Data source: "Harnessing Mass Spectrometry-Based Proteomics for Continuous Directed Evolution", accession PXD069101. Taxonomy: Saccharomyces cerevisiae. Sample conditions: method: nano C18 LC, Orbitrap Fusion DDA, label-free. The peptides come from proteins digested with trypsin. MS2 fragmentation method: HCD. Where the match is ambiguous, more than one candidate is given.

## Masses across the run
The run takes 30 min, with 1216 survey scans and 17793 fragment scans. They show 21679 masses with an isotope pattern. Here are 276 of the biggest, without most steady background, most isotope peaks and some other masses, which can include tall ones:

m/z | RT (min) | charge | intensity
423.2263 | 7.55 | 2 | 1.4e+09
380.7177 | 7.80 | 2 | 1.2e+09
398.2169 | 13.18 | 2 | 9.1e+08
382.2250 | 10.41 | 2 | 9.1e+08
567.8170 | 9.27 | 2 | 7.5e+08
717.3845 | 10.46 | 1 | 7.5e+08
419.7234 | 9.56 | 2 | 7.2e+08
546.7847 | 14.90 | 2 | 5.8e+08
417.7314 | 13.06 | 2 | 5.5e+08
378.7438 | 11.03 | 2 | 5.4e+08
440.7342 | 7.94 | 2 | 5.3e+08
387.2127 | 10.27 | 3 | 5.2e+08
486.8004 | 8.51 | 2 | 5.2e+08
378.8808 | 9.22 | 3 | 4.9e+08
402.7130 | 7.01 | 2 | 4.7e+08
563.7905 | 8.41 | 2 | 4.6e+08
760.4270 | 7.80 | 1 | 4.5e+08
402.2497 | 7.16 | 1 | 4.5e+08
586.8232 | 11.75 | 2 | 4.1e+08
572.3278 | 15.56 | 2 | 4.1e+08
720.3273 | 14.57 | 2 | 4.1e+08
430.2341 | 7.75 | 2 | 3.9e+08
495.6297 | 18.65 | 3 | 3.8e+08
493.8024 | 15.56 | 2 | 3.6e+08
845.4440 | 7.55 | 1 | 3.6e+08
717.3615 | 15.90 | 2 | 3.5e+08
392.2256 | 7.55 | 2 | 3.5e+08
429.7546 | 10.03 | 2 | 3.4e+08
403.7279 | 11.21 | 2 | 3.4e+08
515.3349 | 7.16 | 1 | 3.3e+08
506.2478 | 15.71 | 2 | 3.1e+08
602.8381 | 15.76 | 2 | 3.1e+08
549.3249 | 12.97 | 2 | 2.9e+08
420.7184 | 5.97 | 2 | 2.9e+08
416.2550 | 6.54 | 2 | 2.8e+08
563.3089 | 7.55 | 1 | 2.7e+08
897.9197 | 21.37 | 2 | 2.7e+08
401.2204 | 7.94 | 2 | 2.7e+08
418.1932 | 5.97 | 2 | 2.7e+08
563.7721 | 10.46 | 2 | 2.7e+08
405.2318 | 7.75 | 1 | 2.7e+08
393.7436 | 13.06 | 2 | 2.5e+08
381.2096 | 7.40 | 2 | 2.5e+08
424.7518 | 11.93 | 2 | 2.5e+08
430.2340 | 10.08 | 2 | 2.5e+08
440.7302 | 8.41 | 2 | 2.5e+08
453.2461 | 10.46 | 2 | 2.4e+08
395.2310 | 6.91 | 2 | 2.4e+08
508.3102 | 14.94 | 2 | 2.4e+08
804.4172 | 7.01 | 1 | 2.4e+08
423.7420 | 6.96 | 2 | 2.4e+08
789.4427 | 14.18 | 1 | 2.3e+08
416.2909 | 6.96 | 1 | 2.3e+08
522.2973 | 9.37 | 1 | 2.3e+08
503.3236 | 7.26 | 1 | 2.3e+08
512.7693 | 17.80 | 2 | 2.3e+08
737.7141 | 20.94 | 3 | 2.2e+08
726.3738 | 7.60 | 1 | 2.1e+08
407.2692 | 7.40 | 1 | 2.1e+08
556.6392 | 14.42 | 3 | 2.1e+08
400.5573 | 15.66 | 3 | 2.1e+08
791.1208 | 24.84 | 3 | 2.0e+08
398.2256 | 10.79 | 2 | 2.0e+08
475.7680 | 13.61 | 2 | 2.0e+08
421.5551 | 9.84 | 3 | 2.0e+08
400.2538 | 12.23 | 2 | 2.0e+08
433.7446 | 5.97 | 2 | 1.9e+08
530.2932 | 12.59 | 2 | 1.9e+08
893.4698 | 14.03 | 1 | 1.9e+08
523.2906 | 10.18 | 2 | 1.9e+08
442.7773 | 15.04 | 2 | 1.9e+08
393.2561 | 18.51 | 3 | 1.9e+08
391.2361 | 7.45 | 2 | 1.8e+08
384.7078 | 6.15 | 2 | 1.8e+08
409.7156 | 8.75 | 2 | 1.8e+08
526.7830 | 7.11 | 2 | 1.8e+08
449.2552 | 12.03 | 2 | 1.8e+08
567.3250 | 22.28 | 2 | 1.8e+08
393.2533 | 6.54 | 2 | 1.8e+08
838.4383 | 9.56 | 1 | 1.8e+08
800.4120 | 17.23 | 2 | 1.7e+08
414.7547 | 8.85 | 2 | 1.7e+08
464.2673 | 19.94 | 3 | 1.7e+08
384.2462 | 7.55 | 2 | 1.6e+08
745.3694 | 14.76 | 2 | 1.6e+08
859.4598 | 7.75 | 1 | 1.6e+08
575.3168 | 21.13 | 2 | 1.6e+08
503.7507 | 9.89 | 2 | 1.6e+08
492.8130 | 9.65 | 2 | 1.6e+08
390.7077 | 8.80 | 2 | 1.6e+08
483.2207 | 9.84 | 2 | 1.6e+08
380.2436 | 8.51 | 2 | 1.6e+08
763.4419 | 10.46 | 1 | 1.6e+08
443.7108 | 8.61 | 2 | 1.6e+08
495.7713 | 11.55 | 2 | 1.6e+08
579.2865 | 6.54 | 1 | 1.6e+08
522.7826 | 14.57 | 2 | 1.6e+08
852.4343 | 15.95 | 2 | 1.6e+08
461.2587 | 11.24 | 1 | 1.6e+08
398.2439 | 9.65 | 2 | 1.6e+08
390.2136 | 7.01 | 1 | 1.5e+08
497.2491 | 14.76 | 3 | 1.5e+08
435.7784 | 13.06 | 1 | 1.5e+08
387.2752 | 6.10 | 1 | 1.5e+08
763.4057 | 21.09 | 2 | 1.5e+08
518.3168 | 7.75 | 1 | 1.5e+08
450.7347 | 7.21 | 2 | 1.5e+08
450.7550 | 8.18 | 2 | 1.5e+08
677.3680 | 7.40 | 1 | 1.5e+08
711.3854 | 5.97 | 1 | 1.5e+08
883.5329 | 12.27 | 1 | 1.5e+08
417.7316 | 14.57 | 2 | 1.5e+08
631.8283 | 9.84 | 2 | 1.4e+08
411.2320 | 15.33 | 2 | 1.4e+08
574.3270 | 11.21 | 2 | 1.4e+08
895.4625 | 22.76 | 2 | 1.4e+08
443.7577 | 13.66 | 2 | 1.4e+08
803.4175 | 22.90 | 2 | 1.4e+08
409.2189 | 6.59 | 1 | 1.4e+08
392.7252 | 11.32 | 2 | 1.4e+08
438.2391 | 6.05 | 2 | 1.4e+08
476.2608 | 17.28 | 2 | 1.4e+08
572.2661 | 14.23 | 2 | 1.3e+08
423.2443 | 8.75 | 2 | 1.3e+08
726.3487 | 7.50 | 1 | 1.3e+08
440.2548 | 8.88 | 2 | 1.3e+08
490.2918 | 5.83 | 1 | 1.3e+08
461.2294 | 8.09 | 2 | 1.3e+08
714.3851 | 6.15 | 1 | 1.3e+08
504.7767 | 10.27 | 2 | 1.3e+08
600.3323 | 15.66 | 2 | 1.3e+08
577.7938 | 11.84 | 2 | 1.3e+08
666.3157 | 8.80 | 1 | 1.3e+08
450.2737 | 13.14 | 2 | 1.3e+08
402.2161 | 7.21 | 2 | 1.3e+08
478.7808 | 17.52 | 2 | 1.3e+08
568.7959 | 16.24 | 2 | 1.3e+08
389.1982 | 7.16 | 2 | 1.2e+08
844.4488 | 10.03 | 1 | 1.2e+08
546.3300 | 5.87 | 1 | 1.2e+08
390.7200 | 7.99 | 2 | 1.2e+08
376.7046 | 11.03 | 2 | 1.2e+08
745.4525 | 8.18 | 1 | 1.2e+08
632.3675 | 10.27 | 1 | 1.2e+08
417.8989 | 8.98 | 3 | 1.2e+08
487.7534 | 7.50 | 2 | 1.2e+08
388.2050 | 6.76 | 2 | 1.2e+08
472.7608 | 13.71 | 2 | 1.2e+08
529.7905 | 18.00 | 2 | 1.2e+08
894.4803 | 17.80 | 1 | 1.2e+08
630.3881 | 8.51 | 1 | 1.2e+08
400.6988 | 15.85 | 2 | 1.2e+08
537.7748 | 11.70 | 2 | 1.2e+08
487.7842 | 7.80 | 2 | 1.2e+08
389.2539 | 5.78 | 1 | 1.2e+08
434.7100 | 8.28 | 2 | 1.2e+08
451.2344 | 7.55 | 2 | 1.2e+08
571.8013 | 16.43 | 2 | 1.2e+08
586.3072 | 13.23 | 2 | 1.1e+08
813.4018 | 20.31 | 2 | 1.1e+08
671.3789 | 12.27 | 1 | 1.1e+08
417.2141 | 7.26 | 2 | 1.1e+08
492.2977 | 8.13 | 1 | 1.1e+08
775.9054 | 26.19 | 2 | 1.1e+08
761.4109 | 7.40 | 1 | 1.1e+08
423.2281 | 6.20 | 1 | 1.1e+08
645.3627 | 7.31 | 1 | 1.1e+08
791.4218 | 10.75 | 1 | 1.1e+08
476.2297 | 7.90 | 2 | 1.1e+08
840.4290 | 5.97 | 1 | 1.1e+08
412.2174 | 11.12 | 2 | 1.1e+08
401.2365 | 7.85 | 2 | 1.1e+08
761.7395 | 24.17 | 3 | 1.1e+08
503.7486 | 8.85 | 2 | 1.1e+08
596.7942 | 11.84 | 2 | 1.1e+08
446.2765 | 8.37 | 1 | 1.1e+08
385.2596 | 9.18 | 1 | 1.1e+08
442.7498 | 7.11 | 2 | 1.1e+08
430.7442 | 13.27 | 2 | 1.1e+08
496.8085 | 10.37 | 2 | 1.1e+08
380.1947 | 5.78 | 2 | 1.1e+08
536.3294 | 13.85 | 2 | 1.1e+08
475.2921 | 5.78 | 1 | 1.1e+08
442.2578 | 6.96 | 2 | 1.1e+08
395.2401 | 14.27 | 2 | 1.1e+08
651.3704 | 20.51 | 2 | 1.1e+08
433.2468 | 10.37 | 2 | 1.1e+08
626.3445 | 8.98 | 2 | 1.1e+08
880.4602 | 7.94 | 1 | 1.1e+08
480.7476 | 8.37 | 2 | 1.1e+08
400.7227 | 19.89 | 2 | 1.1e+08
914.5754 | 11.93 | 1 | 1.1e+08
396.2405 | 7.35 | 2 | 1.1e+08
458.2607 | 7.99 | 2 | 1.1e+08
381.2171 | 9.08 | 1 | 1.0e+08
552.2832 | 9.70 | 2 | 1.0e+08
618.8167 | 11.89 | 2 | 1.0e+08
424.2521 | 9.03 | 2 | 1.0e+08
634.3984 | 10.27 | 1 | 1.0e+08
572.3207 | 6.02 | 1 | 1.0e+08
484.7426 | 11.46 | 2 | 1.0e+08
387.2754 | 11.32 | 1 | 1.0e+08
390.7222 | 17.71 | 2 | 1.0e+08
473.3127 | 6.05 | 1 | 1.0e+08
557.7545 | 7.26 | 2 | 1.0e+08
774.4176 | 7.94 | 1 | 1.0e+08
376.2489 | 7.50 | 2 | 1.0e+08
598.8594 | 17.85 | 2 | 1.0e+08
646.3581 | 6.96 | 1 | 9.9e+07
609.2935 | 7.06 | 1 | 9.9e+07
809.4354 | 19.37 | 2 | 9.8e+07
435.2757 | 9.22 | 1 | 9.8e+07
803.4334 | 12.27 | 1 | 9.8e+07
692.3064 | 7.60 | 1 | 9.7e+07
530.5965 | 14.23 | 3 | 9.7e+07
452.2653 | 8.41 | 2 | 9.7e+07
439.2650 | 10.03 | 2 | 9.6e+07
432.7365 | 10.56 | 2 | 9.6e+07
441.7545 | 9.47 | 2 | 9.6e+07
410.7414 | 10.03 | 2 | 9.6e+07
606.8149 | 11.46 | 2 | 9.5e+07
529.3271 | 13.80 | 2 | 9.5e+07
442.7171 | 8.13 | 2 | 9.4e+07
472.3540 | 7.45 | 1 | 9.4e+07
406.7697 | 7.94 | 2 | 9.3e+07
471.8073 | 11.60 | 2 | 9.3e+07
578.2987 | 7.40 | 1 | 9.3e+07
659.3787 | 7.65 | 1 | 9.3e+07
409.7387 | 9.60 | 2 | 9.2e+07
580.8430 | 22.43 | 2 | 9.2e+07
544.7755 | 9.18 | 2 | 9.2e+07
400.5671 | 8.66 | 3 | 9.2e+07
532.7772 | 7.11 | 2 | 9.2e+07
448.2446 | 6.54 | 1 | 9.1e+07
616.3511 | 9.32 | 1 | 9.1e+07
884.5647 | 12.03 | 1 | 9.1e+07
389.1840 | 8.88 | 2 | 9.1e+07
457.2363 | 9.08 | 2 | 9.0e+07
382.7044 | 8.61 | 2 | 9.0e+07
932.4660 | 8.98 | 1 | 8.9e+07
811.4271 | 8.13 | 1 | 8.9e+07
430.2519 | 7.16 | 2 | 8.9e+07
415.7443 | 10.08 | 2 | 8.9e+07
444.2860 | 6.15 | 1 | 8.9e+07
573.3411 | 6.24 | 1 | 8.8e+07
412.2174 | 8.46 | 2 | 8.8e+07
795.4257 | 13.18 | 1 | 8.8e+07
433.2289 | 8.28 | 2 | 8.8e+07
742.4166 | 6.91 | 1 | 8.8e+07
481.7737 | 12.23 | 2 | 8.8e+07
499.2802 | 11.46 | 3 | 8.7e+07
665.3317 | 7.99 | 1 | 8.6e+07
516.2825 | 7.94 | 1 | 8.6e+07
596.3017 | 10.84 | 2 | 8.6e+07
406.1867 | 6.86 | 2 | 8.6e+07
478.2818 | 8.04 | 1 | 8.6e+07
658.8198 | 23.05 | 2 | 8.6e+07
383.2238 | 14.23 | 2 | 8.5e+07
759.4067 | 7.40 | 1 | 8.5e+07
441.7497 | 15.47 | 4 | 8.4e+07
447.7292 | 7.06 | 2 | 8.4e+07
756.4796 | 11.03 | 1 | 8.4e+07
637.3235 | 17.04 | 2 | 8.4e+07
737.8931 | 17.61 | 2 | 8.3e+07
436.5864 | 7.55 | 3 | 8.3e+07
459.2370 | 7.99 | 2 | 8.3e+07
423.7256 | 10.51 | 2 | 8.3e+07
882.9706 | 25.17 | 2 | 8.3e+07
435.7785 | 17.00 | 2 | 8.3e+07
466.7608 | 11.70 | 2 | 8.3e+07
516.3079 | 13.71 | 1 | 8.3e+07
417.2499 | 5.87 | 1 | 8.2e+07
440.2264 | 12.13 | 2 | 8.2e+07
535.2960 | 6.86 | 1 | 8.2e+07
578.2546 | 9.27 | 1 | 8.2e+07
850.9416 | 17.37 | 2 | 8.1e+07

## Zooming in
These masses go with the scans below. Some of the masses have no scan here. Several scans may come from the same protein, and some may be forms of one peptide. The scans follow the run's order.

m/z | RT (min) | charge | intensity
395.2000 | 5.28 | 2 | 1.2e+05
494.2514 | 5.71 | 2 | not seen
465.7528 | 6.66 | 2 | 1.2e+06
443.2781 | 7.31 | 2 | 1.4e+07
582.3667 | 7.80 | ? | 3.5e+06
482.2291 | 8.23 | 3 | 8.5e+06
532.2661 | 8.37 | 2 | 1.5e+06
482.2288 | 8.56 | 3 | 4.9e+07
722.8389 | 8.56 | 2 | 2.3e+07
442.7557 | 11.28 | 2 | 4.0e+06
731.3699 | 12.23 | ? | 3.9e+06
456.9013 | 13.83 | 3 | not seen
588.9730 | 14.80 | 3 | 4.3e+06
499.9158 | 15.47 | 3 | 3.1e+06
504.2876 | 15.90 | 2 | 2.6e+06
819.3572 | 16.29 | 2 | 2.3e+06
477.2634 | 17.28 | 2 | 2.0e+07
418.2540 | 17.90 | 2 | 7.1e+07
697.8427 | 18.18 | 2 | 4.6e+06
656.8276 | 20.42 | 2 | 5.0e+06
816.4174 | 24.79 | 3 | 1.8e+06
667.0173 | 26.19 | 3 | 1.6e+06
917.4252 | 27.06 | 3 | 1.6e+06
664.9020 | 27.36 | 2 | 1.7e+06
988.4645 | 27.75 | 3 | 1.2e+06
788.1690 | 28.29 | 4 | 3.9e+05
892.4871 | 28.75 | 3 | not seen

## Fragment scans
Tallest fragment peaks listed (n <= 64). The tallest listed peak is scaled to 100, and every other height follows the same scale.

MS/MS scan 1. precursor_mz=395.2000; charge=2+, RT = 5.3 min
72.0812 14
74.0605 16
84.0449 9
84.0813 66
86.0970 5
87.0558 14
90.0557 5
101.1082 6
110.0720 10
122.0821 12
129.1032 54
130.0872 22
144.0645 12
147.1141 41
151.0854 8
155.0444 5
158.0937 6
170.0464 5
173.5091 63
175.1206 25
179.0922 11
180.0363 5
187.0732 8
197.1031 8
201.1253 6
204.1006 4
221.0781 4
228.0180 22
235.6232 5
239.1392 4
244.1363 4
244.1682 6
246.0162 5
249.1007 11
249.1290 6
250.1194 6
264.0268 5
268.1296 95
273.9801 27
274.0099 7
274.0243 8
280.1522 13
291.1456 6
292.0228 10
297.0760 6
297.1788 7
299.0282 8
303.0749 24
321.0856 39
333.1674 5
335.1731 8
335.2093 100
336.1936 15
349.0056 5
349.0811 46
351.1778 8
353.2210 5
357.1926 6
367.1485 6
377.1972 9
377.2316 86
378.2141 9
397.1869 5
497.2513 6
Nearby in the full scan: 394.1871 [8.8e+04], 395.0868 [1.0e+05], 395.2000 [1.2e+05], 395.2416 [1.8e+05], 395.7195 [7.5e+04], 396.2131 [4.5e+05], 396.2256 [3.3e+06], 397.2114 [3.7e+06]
Peptide matches: no peptide assigned

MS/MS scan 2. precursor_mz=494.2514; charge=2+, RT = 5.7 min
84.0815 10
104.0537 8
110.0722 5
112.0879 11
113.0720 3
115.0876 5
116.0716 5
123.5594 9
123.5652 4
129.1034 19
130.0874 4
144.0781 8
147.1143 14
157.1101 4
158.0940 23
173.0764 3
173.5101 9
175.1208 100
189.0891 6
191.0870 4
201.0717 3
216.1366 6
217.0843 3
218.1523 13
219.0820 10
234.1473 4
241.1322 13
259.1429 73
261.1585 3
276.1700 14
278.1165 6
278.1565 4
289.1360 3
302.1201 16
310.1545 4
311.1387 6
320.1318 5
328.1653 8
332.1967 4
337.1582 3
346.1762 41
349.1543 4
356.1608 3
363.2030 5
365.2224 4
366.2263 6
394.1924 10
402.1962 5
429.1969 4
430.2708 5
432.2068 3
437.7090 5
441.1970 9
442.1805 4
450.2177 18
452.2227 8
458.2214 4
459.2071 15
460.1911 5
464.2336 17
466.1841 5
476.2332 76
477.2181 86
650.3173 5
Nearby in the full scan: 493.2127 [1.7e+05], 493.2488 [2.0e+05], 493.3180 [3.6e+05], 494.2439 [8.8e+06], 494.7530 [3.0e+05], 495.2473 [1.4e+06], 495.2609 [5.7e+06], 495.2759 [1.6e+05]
Peptide matches:
#1 LSHNSNSTK: 0.85
From: S-formylglutathione hydrolase (YJL068C, P40363)
Interpreted peaks:
147.1143,y_1
650.3173,y_6
394.1924,y_7++
437.7090,y_8++
129.1034,y_1-H2O
130.0874,y_1-NH3
429.1969,y_8-NH3++
84.0815,K-NH3 immonium
110.0722,H immonium

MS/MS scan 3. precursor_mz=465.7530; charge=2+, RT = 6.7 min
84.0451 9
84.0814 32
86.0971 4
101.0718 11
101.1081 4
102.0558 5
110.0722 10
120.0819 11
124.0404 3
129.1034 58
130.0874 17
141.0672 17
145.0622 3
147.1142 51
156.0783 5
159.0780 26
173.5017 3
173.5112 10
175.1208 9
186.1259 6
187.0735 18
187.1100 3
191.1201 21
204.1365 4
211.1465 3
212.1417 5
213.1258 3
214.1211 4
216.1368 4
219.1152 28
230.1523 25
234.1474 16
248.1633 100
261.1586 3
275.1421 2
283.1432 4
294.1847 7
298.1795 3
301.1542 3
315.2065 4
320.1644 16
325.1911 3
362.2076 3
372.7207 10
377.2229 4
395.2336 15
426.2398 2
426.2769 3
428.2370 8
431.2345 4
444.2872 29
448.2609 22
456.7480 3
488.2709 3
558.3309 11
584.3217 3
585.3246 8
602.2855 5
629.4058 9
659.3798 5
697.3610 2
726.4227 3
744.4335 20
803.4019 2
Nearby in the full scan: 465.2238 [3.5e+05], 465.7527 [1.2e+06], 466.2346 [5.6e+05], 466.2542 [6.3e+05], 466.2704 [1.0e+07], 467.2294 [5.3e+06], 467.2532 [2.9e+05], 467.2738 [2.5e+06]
Peptide matches: not identified

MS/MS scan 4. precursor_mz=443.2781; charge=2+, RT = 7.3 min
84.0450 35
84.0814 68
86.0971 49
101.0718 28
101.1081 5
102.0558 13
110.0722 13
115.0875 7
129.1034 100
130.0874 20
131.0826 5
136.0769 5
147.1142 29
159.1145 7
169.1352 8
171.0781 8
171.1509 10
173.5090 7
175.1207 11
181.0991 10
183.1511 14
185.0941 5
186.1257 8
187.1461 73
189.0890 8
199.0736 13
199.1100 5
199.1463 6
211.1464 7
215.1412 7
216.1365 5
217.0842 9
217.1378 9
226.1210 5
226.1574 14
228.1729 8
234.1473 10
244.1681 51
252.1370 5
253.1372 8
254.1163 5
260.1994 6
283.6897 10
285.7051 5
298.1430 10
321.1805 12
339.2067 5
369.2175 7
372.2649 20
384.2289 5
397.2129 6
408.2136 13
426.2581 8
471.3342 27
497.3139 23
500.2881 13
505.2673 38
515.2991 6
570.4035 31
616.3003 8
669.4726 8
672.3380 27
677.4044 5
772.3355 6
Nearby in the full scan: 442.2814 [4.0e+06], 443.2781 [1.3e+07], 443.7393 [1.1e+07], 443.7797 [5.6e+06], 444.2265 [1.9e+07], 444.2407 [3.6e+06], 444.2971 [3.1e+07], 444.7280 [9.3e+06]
Peptide matches:
#1 ESVVVKPK: 0.99
From: Dihydroorotate dehydrogenase (fumarate) (URA1, P28272)
Interpreted peaks:
147.1142,y_1
244.1681,y_2
372.2649,y_3
471.3342,y_4
570.4035,y_5
285.7051,y_5++
669.4726,y_6
217.0842,b_2
129.1034,y_1-H2O
130.0874,y_1-NH3
226.1574,y_2-H2O
199.0736,b_2-H2O
298.1430,b_3-H2O
397.2129,b_4-H2O
102.0558,a_1
189.0890,a_2
84.0450,E-H2O immonium
84.0814,K-NH3 immonium
101.1081,K immonium

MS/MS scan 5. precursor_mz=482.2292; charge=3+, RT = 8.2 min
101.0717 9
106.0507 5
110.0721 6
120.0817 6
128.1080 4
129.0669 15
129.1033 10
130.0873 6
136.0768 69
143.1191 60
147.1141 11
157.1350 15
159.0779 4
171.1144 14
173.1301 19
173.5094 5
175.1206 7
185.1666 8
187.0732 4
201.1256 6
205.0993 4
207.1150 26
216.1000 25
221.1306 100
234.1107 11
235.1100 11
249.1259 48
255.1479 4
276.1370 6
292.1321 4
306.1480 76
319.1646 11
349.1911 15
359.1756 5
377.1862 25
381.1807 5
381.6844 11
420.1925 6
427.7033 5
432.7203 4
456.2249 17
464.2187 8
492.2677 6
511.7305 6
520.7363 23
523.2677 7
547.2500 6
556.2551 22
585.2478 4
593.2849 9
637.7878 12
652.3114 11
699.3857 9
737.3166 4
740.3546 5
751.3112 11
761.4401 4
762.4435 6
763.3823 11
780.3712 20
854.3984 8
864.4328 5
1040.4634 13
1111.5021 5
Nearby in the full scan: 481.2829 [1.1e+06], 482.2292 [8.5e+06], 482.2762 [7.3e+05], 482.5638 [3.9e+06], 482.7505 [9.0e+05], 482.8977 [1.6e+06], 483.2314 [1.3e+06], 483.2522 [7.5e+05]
Peptide matches:
#1 AVYAGENFHHGDK: 0.99
From: Enolase 2 (ENO2, P00925)
Interpreted peaks:
147.1141,y_1
319.1646,y_3
456.2249,y_4
593.2849,y_5
740.3546,y_6
854.3984,y_7
427.7033,y_7++
1040.4634,y_9
520.7363,y_9++
1111.5021,y_10
556.2551,y_10++
637.7878,y_11++
171.1144,b_2
129.1033,y_1-H2O
130.0873,y_1-NH3
511.7305,y_9-H2O++
547.2500,y_10-H2O++
143.1191,a_2
292.1321,internal YAG
110.0721,H immonium
120.0817,F immonium
136.0768,Y immonium

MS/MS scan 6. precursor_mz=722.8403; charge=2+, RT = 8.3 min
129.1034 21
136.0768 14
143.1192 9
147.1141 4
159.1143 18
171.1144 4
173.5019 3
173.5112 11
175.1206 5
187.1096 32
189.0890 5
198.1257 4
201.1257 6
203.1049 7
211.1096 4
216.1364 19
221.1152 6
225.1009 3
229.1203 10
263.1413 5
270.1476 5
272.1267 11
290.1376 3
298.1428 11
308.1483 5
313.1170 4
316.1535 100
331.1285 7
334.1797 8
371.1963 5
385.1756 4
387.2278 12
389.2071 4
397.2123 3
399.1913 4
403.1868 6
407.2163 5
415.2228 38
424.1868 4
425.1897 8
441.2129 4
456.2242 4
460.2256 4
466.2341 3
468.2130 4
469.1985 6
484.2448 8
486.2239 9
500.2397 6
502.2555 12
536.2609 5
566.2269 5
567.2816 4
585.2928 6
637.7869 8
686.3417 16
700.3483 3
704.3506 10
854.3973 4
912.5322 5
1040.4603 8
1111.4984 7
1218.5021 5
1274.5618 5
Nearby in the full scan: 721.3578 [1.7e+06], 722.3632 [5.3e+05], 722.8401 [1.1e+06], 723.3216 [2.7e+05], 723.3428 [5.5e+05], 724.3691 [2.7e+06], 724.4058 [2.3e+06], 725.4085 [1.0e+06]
The same neutral mass as scan 5, in a different charge state and at about the same time. Recurring here: scan 5's b_2, y_1, y_4, y_7, y_9, y_10 and y_11++.
Peptide matches:
#1 AVYAGENFHHGDK: 0.90
From: Enolase 2 (ENO2, P00925)
Interpreted peaks:
147.1141,y_1
456.2242,y_4
854.3973,y_7
1040.4603,y_9
1111.4984,y_10
1274.5618,y_11
637.7869,y_11++
171.1144,b_2
334.1797,b_3
129.1034,y_1-H2O
486.2239,b_9-H2O++
143.1192,a_2
136.0768,Y immonium

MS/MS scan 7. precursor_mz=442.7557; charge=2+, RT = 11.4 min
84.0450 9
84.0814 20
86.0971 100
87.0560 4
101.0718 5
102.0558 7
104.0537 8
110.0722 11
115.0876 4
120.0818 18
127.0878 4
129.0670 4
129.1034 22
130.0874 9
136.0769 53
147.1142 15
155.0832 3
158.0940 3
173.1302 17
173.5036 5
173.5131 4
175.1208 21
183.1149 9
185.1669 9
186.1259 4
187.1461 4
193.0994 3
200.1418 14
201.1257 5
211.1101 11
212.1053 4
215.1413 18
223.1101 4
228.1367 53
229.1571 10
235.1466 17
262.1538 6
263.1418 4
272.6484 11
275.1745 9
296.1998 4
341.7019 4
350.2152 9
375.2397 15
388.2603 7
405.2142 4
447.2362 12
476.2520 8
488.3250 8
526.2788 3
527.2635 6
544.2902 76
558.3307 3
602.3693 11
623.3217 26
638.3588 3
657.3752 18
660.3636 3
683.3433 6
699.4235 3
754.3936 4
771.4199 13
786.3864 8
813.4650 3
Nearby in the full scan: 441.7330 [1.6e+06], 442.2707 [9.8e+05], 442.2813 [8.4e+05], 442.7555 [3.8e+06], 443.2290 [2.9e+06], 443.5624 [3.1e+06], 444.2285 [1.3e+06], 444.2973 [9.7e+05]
Peptide matches:
#1 AGGPNILSR: 0.99
From: Delta-1-pyrroline-5-carboxylate dehydrogenase, mitochondrial (PUT2, P07275)
Interpreted peaks:
175.1208,y_1
262.1538,y_2
375.2397,y_3
488.3250,y_4
602.3693,y_5
699.4235,y_6
350.2152,y_6++
813.4650,y_8
129.0670,b_2
341.7019,y_6-NH3++
101.0718,a_2
158.0940,a_3
212.1053,internal GGP
86.0971,L/I immonium
87.0560,N immonium

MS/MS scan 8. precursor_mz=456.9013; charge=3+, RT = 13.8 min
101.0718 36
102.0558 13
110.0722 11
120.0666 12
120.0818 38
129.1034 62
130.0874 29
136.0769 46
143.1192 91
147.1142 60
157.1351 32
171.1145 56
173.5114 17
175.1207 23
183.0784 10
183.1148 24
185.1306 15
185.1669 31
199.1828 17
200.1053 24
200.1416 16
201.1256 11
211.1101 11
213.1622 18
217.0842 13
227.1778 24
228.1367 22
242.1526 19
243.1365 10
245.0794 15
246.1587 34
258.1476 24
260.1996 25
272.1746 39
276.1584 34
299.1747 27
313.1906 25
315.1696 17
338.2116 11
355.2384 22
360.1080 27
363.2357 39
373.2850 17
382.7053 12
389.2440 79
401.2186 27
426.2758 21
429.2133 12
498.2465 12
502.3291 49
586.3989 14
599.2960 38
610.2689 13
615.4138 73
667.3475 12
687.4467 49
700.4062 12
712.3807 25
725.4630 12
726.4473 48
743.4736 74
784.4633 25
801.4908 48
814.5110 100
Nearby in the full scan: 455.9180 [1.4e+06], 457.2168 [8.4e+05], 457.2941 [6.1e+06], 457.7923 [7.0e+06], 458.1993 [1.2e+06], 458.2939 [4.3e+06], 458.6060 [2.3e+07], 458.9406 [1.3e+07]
Peptide matches:
#1 LADEDLLTHDAR: 0.90
From: Zuotin (ZUO1, P32527)
Interpreted peaks:
175.1207,y_1
246.1587,y_2
498.2465,y_4
599.2960,y_5
712.3807,y_6
185.1306,b_2
157.1351,a_2
102.0558,E immonium
110.0722,H immonium

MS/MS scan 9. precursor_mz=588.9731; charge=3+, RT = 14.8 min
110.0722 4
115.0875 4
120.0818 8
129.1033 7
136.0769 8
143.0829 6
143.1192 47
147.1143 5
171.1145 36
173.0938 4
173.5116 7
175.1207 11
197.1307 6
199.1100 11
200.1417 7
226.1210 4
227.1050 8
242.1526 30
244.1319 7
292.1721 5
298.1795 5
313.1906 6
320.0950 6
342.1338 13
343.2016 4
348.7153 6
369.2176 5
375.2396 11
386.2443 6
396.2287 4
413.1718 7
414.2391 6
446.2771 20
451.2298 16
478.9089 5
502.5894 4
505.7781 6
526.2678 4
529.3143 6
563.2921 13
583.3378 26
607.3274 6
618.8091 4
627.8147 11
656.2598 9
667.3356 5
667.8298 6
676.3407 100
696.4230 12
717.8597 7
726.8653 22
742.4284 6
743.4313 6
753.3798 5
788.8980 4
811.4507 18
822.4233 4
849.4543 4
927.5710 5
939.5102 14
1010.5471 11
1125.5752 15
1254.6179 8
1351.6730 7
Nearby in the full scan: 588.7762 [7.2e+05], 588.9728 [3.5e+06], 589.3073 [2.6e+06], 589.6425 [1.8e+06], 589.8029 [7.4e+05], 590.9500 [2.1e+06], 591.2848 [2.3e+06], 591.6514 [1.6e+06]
Peptide matches:
#1 GLAATPEDAQDIHASIR: 0.99
From: Triosephosphate isomerase (TPI1, P00942)
Interpreted peaks:
175.1207,y_1
375.2396,y_3
446.2771,y_4
583.3378,y_5
292.1721,y_5++
696.4230,y_6
348.7153,y_6++
811.4507,y_7
939.5102,y_8
1010.5471,y_9
505.7781,y_9++
1125.5752,y_10
563.2921,y_10++
1254.6179,y_11
627.8147,y_11++
1351.6730,y_12
676.3407,y_12++
726.8653,y_13++
171.1145,b_2
242.1526,b_3
313.1906,b_4
414.2391,b_5
618.8091,y_11-H2O++
667.3356,y_12-H2O++
667.8298,y_12-NH3++
717.8597,y_13-H2O++
753.3798,y_14-H2O++
788.8980,y_15-H2O++
396.2287,b_5-H2O
143.1192,a_2
386.2443,a_5
115.0875,internal AA-CO
143.0829,internal AA
173.0938,internal AT
199.1100,internal TP
226.1210,internal AAT-H2O
227.1050,internal PE
244.1319,internal AAT
342.1338,internal PED
413.1718,internal PEDA
656.2598,internal PEDAQD
110.0722,H immonium

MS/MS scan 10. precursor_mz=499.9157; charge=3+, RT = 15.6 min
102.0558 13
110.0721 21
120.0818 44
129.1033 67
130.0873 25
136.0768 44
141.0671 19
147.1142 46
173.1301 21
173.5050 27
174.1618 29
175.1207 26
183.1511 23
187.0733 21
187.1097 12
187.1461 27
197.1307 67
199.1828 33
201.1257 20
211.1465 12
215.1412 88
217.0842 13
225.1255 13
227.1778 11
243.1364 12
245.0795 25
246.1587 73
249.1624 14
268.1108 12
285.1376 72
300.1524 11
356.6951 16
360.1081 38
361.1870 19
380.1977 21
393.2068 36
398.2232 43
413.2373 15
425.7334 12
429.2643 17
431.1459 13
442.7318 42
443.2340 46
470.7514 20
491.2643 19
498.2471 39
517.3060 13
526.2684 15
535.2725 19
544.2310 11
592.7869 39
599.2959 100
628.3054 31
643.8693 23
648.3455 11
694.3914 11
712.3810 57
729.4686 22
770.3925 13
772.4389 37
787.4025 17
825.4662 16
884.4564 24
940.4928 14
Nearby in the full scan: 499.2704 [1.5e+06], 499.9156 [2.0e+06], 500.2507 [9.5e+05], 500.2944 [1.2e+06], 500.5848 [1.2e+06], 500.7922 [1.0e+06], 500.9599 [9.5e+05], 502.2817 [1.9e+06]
Relative to scan 8, this peptide measures about 129.04 Da heavier. Shared peaks include that scan's y_1, y_2, y_4, y_5 and y_6.
Peptide matches:
#1 ELADEDLLTHDAR: 0.99
From: Zuotin (ZUO1, P32527)
Interpreted peaks:
175.1207,y_1
246.1587,y_2
361.1870,y_3
498.2471,y_4
599.2959,y_5
300.1524,y_5++
712.3810,y_6
356.6951,y_6++
825.4662,y_7
413.2373,y_7++
940.4928,y_8
470.7514,y_8++
535.2725,y_9++
592.7869,y_10++
628.3054,y_11++
243.1364,b_2
526.2684,y_9-H2O++
225.1255,b_2-H2O
102.0558,a_1
215.1412,a_2
360.1081,internal DED
431.1459,internal ADED
110.0721,H immonium

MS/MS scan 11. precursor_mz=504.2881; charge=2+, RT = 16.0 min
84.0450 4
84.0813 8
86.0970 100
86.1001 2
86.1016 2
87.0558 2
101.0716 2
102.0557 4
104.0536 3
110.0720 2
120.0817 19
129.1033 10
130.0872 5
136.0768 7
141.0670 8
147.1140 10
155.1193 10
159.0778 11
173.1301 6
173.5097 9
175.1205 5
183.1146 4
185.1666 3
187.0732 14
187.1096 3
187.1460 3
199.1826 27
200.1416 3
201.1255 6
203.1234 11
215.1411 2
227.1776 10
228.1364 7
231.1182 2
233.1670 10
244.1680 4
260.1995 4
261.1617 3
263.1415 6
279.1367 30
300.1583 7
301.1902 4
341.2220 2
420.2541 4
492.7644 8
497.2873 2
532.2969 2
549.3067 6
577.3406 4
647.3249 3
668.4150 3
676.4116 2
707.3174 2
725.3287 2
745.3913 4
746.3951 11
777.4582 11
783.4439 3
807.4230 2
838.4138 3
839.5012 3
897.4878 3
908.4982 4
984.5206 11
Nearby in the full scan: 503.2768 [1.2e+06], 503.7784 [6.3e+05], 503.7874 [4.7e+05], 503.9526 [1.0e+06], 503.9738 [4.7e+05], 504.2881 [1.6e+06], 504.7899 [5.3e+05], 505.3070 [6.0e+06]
Peptide matches:
#1 VMTVYLGPK: 0.99
From: Lanosterol 14-alpha demethylase CYP51 (ERG11, P10614)
Interpreted peaks:
147.1140,y_1
244.1680,y_2
301.1902,y_3
577.3406,y_5
676.4116,y_6
777.4582,y_7
908.4982,y_8
231.1182,b_2
129.1033,y_1-H2O
130.0872,y_1-NH3
746.3951,b_7-H2O
203.1234,a_2
84.0813,K-NH3 immonium
86.0970,L/I immonium
104.0536,M immonium
136.0768,Y immonium

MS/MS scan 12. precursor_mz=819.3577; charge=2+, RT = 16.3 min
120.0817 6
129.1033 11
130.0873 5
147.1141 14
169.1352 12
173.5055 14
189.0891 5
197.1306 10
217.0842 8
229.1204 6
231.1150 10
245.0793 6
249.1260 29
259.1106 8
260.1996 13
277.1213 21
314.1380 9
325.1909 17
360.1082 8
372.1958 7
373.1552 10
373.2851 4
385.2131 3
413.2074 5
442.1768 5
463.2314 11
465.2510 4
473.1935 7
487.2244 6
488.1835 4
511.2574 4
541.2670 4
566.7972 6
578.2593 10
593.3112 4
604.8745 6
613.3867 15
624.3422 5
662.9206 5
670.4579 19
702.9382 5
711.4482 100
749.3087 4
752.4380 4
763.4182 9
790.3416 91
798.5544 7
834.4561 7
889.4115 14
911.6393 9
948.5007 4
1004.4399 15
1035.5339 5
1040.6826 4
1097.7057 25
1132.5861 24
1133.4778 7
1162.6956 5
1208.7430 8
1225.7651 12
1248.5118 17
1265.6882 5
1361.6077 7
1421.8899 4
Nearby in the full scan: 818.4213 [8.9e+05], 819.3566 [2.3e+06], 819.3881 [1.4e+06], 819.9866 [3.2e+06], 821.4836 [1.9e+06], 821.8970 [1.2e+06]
Peptide matches:
#1 EFLDEDVPDDSSNR: 0.99
From: Zuotin (ZUO1, P32527)
Interpreted peaks:
463.2314,y_4
578.2593,y_5
790.3416,y_7
889.4115,y_8
1004.4399,y_9
1133.4778,y_10
1248.5118,y_11
1361.6077,y_12
277.1213,b_2
749.3087,b_6
259.1106,b_2-H2O
372.1958,b_3-H2O
487.2244,b_4-H2O
249.1260,a_2
360.1082,internal DED
473.1935,internal LDED
120.0817,F immonium

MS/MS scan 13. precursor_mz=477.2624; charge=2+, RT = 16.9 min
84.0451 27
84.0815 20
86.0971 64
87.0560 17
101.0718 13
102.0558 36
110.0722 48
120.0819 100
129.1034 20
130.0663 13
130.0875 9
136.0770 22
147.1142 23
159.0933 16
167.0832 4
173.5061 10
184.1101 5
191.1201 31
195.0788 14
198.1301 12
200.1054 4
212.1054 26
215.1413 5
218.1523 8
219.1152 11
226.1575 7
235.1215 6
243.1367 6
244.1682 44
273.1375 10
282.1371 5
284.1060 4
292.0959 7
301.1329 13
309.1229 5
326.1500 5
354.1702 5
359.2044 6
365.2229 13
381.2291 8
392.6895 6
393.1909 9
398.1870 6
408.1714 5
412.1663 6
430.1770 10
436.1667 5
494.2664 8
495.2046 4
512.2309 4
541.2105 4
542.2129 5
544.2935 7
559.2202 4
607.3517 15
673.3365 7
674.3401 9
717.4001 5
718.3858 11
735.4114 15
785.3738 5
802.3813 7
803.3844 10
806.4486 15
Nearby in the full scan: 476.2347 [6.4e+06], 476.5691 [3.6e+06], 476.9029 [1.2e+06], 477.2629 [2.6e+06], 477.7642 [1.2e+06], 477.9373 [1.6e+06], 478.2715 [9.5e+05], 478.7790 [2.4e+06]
Peptide matches:
#1 FAQLEFAK: 0.99
From: rRNA biogenesis protein RRP5 (RRP5, Q05022)
Interpreted peaks:
147.1142,y_1
218.1523,y_2
365.2229,y_3
494.2664,y_4
607.3517,y_5
735.4114,y_6
806.4486,y_7
219.1152,b_2
129.1034,y_1-H2O
130.0875,y_1-NH3
717.4001,y_6-H2O
718.3858,y_6-NH3
359.2044,y_6-H2O++
191.1201,a_2
84.0451,E-H2O immonium
84.0815,K-NH3 immonium
86.0971,L/I immonium
101.0718,Q immonium
102.0558,E immonium
120.0819,F immonium

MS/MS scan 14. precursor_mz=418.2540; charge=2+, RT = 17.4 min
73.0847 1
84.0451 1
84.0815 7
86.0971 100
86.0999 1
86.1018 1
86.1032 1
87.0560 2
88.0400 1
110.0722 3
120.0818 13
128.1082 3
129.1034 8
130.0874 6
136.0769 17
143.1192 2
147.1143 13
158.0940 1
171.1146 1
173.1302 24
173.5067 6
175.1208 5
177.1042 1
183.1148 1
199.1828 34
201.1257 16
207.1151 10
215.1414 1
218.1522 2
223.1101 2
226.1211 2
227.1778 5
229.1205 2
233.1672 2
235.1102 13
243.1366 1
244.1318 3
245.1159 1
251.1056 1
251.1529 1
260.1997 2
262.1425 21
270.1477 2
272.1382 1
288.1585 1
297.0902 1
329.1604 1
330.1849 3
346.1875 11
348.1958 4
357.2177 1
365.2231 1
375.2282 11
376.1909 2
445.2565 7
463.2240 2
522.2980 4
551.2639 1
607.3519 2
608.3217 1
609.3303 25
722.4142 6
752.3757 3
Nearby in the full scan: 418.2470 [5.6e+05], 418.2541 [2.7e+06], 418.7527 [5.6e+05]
Peptide matches:
#1 LISFIDK: 0.50
#2 ILSFIDK: 0.50
The sequence fits with Ile and with Leu.
From: Elongation factor 1 alpha-like protein (HBS1, P32769) (or a close relative)
Interpreted peaks for the leading candidate:
147.1143,y_1
262.1425,y_2
375.2282,y_3
522.2980,y_4
609.3303,y_5
722.4142,y_6
227.1778,b_2
129.1034,y_1-H2O
130.0874,y_1-NH3
244.1318,y_2-H2O
245.1159,y_2-NH3
357.2177,y_3-H2O
199.1828,a_2
173.1302,internal IS-CO
183.1148,internal IS-H2O
201.1257,internal IS
207.1151,internal SF-CO
229.1205,internal ID
235.1102,internal SF
330.1849,internal ISF-H2O
348.1958,internal ISF
376.1909,internal FID
463.2240,internal SFID
84.0815,K-NH3 immonium
86.0971,L/I immonium
88.0400,D immonium
120.0818,F immonium

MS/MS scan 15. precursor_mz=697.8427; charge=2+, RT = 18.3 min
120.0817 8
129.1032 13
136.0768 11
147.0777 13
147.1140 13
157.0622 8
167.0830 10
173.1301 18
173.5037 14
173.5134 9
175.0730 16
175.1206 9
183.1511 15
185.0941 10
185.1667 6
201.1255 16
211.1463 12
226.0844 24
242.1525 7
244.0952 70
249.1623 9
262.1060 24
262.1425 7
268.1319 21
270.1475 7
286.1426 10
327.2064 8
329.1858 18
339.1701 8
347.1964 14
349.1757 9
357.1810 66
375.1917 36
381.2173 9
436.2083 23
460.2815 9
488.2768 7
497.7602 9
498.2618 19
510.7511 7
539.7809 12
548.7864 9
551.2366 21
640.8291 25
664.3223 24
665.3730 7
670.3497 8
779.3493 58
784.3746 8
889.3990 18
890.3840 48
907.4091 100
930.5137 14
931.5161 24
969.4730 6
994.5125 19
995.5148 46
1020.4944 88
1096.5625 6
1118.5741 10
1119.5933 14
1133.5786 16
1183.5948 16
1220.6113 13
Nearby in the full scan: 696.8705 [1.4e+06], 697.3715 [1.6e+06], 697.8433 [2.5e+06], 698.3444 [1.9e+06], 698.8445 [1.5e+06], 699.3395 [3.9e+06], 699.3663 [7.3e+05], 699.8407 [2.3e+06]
Peptide matches:
#1 SSSLIQDLDSSDK: 0.99
From: Nucleolar protein 58 (NOP58, Q12499)
Interpreted peaks:
147.1140,y_1
262.1425,y_2
349.1757,y_3
436.2083,y_4
551.2366,y_5
664.3223,y_6
779.3493,y_7
907.4091,y_8
1020.4944,y_9
510.7511,y_9++
1133.5786,y_10
1220.6113,y_11
175.0730,b_2
262.1060,b_3
375.1917,b_4
488.2768,b_5
129.1032,y_1-H2O
889.3990,y_8-H2O
890.3840,y_8-NH3
157.0622,b_2-H2O
244.0952,b_3-H2O
357.1810,b_4-H2O
147.0777,a_2
347.1964,a_4
460.2815,a_5
173.1301,internal SL-CO
201.1255,internal SL
242.1525,internal IQ

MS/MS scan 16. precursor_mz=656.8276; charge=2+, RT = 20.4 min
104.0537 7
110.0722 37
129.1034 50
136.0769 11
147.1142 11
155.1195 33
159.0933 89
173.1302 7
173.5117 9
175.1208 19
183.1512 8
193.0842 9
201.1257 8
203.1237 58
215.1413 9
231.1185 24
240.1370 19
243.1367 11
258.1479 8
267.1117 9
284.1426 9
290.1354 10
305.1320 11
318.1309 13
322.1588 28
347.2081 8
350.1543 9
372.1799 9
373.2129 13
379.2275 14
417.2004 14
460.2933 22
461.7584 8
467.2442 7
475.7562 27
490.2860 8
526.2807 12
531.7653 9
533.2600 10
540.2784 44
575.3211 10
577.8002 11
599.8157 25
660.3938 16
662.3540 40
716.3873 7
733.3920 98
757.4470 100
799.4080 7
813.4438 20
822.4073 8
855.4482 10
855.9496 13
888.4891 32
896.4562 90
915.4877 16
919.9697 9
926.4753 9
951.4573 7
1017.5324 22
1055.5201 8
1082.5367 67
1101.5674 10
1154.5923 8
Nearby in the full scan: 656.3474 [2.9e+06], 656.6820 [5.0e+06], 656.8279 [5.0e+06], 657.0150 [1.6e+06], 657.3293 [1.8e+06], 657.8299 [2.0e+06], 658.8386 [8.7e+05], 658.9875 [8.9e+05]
Peptide matches:
#1 VMWYASDLATR: 0.99
From: Glutathione reductase (GLR1, P41921)
Interpreted peaks:
175.1208,y_1
347.2081,y_3
460.2933,y_4
575.3211,y_5
662.3540,y_6
733.3920,y_7
896.4562,y_8
1082.5367,y_9
231.1185,b_2
417.2004,b_3
533.2600,y_9-NH3++
203.1237,a_2
290.1354,internal MW-CO
318.1309,internal MW
322.1588,internal WY-CO
350.1543,internal WY
104.0537,M immonium
136.0769,Y immonium
159.0933,W immonium

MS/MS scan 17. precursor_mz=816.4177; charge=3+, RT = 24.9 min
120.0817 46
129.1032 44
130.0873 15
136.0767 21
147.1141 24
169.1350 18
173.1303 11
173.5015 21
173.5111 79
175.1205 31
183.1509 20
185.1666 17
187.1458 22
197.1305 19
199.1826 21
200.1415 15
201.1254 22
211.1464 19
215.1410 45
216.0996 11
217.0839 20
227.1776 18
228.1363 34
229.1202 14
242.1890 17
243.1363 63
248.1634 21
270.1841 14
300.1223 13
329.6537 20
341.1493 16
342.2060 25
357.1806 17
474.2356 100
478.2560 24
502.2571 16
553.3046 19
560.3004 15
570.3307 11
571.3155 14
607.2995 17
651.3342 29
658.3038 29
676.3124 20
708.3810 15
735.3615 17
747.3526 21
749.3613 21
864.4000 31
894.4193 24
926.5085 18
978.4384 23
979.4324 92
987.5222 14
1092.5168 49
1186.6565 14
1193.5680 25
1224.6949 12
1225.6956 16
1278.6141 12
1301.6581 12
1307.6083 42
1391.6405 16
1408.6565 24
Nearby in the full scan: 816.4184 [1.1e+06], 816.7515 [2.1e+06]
Peptide matches:
#1 IEVQTLQNLTNTLDEQETETK: 0.99
From: Protein transport protein SEC31 (SEC31, P38968)
Interpreted peaks:
147.1141,y_1
248.1634,y_2
478.2560,y_4
607.2995,y_5
735.3615,y_6
864.4000,y_7
979.4324,y_8
1092.5168,y_9
1193.5680,y_10
1307.6083,y_11
1408.6565,y_12
243.1363,b_2
342.2060,b_3
571.3155,b_5
926.5085,b_8
129.1032,y_1-H2O
130.0873,y_1-NH3
1391.6405,y_12-NH3
553.3046,b_5-H2O
215.1410,a_2
357.1806,internal EVQ

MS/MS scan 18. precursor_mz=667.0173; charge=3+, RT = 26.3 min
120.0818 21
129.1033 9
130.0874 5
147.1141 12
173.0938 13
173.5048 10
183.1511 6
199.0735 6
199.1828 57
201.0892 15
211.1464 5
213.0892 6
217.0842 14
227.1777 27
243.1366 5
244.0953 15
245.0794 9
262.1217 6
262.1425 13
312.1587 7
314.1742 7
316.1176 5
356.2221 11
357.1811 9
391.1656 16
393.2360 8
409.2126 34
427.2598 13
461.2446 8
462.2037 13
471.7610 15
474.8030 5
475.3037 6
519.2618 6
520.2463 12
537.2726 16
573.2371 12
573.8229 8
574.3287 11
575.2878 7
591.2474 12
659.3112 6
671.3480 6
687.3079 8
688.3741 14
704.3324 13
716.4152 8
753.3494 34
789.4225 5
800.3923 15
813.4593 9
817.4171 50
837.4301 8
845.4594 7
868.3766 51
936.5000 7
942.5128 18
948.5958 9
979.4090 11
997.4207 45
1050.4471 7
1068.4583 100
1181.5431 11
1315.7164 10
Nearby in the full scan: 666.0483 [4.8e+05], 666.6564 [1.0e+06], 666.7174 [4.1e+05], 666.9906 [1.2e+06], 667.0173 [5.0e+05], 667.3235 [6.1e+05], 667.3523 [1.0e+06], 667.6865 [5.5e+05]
Peptide matches:
#1 DEPDVKPYLPEEILWR: 0.80
From: Asparagine synthetase [glutamine-hydrolyzing] 2 (ASN2, P49090), if the peptide is right
Interpreted peaks:
716.4152,y_5
845.4594,y_6
942.5128,y_7
471.7610,y_7++
1315.7164,y_10
245.0794,b_2
217.0842,a_2

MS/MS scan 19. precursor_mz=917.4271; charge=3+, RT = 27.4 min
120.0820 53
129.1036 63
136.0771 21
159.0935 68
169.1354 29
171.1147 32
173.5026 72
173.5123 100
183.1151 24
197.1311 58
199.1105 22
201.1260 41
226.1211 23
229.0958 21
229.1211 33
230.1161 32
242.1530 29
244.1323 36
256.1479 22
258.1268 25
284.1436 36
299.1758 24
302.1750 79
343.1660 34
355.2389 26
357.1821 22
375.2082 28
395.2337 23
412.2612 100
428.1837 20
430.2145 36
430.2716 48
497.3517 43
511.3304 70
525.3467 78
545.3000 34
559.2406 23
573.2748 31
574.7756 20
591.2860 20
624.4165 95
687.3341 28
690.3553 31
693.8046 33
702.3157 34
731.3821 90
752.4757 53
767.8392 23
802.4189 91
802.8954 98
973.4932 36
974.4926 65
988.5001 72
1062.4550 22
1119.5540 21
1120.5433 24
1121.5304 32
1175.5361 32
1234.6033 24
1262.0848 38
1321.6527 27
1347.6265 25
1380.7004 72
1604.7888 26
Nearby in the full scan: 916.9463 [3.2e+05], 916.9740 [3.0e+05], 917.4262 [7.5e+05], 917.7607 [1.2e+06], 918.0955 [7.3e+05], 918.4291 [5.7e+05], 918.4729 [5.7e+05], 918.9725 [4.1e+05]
Peptide matches:
#1 LDPTNDDDKEFINNMWAWDKPVS: 0.90
From: Elongation factor 1-gamma 1 (CAM1, P29547)
Interpreted peaks:
302.1750,y_3
430.2716,y_4
545.3000,y_5
731.3821,y_6
802.4189,y_7
988.5001,y_8
1347.6265,y_11
229.1211,b_2
412.2612,y_4-H2O
201.1260,a_2
375.2082,internal FIN
428.1837,internal DPTN
430.2145,internal WDK
559.2406,internal WAWD
120.0820,F immonium
159.0935,W immonium

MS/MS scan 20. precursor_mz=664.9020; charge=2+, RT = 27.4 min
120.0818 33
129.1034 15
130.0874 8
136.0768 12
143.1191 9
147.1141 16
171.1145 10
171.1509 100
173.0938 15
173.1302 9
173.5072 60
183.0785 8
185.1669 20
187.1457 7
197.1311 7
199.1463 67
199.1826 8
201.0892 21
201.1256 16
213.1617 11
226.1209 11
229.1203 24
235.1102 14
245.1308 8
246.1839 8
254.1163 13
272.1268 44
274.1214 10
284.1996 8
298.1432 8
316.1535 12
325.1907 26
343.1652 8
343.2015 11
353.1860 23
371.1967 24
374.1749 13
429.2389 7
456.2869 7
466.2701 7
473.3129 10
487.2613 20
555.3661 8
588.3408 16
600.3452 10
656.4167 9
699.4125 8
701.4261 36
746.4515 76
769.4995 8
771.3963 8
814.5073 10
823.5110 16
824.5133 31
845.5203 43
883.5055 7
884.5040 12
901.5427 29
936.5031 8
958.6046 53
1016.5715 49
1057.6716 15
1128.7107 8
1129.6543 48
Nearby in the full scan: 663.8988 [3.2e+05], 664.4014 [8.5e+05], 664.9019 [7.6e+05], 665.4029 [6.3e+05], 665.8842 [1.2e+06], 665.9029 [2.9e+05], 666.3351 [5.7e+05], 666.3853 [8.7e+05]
Peptide matches:
#1 EAAVIVPFELIK: 0.99
From: Mitochondrial 2-oxodicarboxylate carrier 2 (ODC2, Q99297)
Interpreted peaks:
147.1141,y_1
746.4515,y_6
845.5203,y_7
958.6046,y_8
1057.6716,y_9
1128.7107,y_10
201.0892,b_2
272.1268,b_3
371.1967,b_4
129.1034,y_1-H2O
130.0874,y_1-NH3
183.0785,b_2-H2O
254.1163,b_3-H2O
353.1860,b_4-H2O
466.2701,b_5-H2O
173.0938,a_2
343.2015,a_4
284.1996,internal AVI
374.1749,internal PFE
487.2613,internal PFEL
600.3452,internal PFELI
120.0818,F immonium

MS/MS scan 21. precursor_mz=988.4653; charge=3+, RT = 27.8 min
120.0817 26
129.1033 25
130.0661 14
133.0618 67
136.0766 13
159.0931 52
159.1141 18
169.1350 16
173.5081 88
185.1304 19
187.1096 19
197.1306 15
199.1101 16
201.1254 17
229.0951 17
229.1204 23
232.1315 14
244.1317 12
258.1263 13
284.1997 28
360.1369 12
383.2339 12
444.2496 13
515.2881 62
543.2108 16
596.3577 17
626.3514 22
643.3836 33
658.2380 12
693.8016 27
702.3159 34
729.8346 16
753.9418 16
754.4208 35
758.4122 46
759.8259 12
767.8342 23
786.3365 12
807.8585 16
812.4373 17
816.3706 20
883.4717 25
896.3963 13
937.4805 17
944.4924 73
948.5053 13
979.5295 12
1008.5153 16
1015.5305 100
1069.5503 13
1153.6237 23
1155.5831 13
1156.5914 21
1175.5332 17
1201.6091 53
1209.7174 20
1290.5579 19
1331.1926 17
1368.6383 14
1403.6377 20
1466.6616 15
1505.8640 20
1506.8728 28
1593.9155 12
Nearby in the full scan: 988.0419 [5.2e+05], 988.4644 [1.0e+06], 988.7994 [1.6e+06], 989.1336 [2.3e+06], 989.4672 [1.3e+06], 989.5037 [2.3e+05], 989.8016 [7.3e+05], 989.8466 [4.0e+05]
Relative to scan 19, this peptide measures about 213.11 Da heavier. The peaks in common include that scan's b_2. Moved by the same mass: scan 19's y_3 to 515.2881 (y_5 here), y_4 to 643.3836 (y_6 here), y_5 to 758.4122 (y_7 here), y_6 to 944.4924 (y_8 here), y_7 to 1015.5305 (y_9 here).
Peptide matches:
#1 LDPTNDDDKEFINNMWAWDKPVSVN: 0.99
From: Elongation factor 1-gamma 1 (CAM1, P29547)
Interpreted peaks:
133.0618,y_1
232.1315,y_2
515.2881,y_5
643.3836,y_6
758.4122,y_7
944.4924,y_8
1015.5305,y_9
1201.6091,y_10
229.1204,b_2
1290.5579,b_11
1403.6377,b_12
816.3706,b_14++
626.3514,y_6-NH3
807.8585,b_14-NH3++
201.1254,a_2
159.1141,internal VS-CO
169.1350,internal PV-CO
187.1096,internal VS
197.1306,internal PV
199.1101,internal PT
229.0951,internal NN
244.1317,internal DK
258.1263,internal WA
360.1369,internal NNM
383.2339,internal PVSV
543.2108,internal PTNDD
658.2380,internal PTNDDD
120.0817,F immonium
159.0931,W immonium

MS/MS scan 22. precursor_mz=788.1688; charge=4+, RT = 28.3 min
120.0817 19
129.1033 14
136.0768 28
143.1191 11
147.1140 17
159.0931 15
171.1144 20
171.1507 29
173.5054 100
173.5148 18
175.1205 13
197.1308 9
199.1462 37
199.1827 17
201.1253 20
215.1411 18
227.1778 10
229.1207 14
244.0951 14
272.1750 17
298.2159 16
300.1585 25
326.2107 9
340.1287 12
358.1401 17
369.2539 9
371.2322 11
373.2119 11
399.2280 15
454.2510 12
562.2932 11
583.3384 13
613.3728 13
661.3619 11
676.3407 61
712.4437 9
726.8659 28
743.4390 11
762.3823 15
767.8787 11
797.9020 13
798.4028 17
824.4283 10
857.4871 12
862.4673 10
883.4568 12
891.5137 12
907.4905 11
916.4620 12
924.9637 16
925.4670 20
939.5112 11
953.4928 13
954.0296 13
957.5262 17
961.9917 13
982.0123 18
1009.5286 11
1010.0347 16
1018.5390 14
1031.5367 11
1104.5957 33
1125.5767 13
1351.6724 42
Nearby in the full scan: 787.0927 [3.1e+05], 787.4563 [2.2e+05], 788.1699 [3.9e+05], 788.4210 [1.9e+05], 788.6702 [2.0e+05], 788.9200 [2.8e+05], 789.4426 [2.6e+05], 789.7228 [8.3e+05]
Against scan 9, this peptide measures about 1384.75 Da heavier. The peaks in common include that scan's y_1, y_5, y_8, y_10, y_12, y_12++ and y_13++.
Peptide matches:
#1 VVVAYEPVWAIGTGLAATPEDAQDIHASIR: 0.99
From: Triosephosphate isomerase (TPI1, P00942)
Interpreted peaks:
175.1205,y_1
583.3384,y_5
939.5112,y_8
1125.5767,y_10
1351.6724,y_12
676.3407,y_12++
726.8659,y_13++
762.3823,y_14++
797.9020,y_15++
961.9917,y_19++
1018.5390,y_20++
199.1462,b_2
298.2159,b_3
369.2539,b_4
661.3619,b_6
857.4871,b_8
924.9637,y_18-NH3++
1009.5286,y_20-H2O++
171.1507,a_2
454.2510,internal PVWA
136.0768,Y immonium
159.0931,W immonium
798.4028,y_15++ isotope
925.4670,y_18-NH3++ isotope
1010.0347,y_20-H2O++ isotope

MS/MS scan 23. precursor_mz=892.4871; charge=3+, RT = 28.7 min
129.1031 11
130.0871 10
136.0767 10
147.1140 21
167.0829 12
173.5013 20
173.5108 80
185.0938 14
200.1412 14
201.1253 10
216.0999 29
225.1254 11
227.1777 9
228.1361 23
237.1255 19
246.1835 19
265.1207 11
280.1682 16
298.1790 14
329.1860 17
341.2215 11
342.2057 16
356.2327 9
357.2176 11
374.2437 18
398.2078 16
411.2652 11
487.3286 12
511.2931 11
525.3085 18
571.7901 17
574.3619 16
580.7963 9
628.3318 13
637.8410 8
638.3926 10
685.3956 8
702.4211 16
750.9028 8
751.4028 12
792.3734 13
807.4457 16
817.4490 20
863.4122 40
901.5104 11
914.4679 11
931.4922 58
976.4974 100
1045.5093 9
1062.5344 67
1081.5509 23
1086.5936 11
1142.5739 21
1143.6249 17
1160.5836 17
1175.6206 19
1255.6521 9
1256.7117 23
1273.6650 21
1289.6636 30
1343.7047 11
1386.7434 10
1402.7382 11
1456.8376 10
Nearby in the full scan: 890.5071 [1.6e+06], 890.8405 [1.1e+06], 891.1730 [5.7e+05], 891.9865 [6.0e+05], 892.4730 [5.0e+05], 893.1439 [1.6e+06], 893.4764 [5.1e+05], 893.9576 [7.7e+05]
Peptide matches:
#1 KTCAKSVIQLCGGINDSIPYPQIVK: 0.35
From: Proteasome component ECM29 (ECM29, P38737), if the peptide is right
Interpreted peaks:
147.1140,y_1
246.1835,y_2
487.3286,y_4
1273.6650,y_11
1386.7434,y_12
750.9028,y_14++
167.0829,b_3++
1175.6206,b_11
1289.6636,b_13
1402.7382,b_14
129.1031,y_1-H2O
130.0871,y_1-NH3
1255.6521,y_11-H2O
628.3318,y_11-H2O++
914.4679,y_17-NH3++
136.0767,Y immonium
751.4028,y_14++ isotope

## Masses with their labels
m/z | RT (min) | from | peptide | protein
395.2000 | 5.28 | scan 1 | no label | -
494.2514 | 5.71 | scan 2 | LSHNSNSTK | YJL068C
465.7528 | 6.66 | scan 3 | no label | -
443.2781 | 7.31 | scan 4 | ESVVVKPK | URA1
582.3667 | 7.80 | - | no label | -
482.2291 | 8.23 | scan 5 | AVYAGENFHHGDK | ENO2
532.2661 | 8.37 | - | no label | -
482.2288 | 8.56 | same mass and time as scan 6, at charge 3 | AVYAGENFHHGDK | ENO2
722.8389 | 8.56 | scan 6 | AVYAGENFHHGDK | ENO2
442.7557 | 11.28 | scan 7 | AGGPNILSR | PUT2
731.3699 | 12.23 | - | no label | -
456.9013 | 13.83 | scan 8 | LADEDLLTHDAR | ZUO1
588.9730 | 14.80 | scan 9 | GLAATPEDAQDIHASIR | TPI1
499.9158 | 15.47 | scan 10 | ELADEDLLTHDAR | ZUO1
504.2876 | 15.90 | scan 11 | VMTVYLGPK | ERG11
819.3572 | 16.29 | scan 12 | EFLDEDVPDDSSNR | ZUO1
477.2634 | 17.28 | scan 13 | FAQLEFAK | RRP5
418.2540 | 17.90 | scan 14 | LISFIDK (I or L uncertain) | HBS1 (or a close relative)
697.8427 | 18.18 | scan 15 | SSSLIQDLDSSDK | NOP58
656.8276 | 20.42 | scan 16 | VMWYASDLATR | GLR1
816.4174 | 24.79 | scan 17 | IEVQTLQNLTNTLDEQETETK | SEC31
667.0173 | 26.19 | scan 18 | DEPDVKPYLPEEILWR (uncertain) | ASN2, if the peptide is right
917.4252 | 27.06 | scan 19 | LDPTNDDDKEFINNMWAWDKPVS | CAM1
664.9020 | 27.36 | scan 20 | EAAVIVPFELIK | ODC2
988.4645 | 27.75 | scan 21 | LDPTNDDDKEFINNMWAWDKPVSVN | CAM1
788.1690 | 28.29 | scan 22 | VVVAYEPVWAIGTGLAATPEDAQDIHASIR | TPI1
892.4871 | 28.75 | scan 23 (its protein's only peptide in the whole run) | KTCAKSVIQLCGGINDSIPYPQIVK (only a guess) | ECM29, if the peptide is right (rests on one peptide)

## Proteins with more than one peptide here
- Scans 8, 10 and 12: 3 peptides of Zuotin (ZUO1, P32527). These scans cover residues 79-91 and 234-247 of its 433 residues.
- Scans 9 and 22: 2 peptides of Triosephosphate isomerase (TPI1, P00942). These scans cover residues 160-189 of its 248 residues.
- Scans 19 and 21: 2 peptides of Elongation factor 1-gamma 1 (CAM1, P29547). These scans cover residues 378-402 of its 415 residues.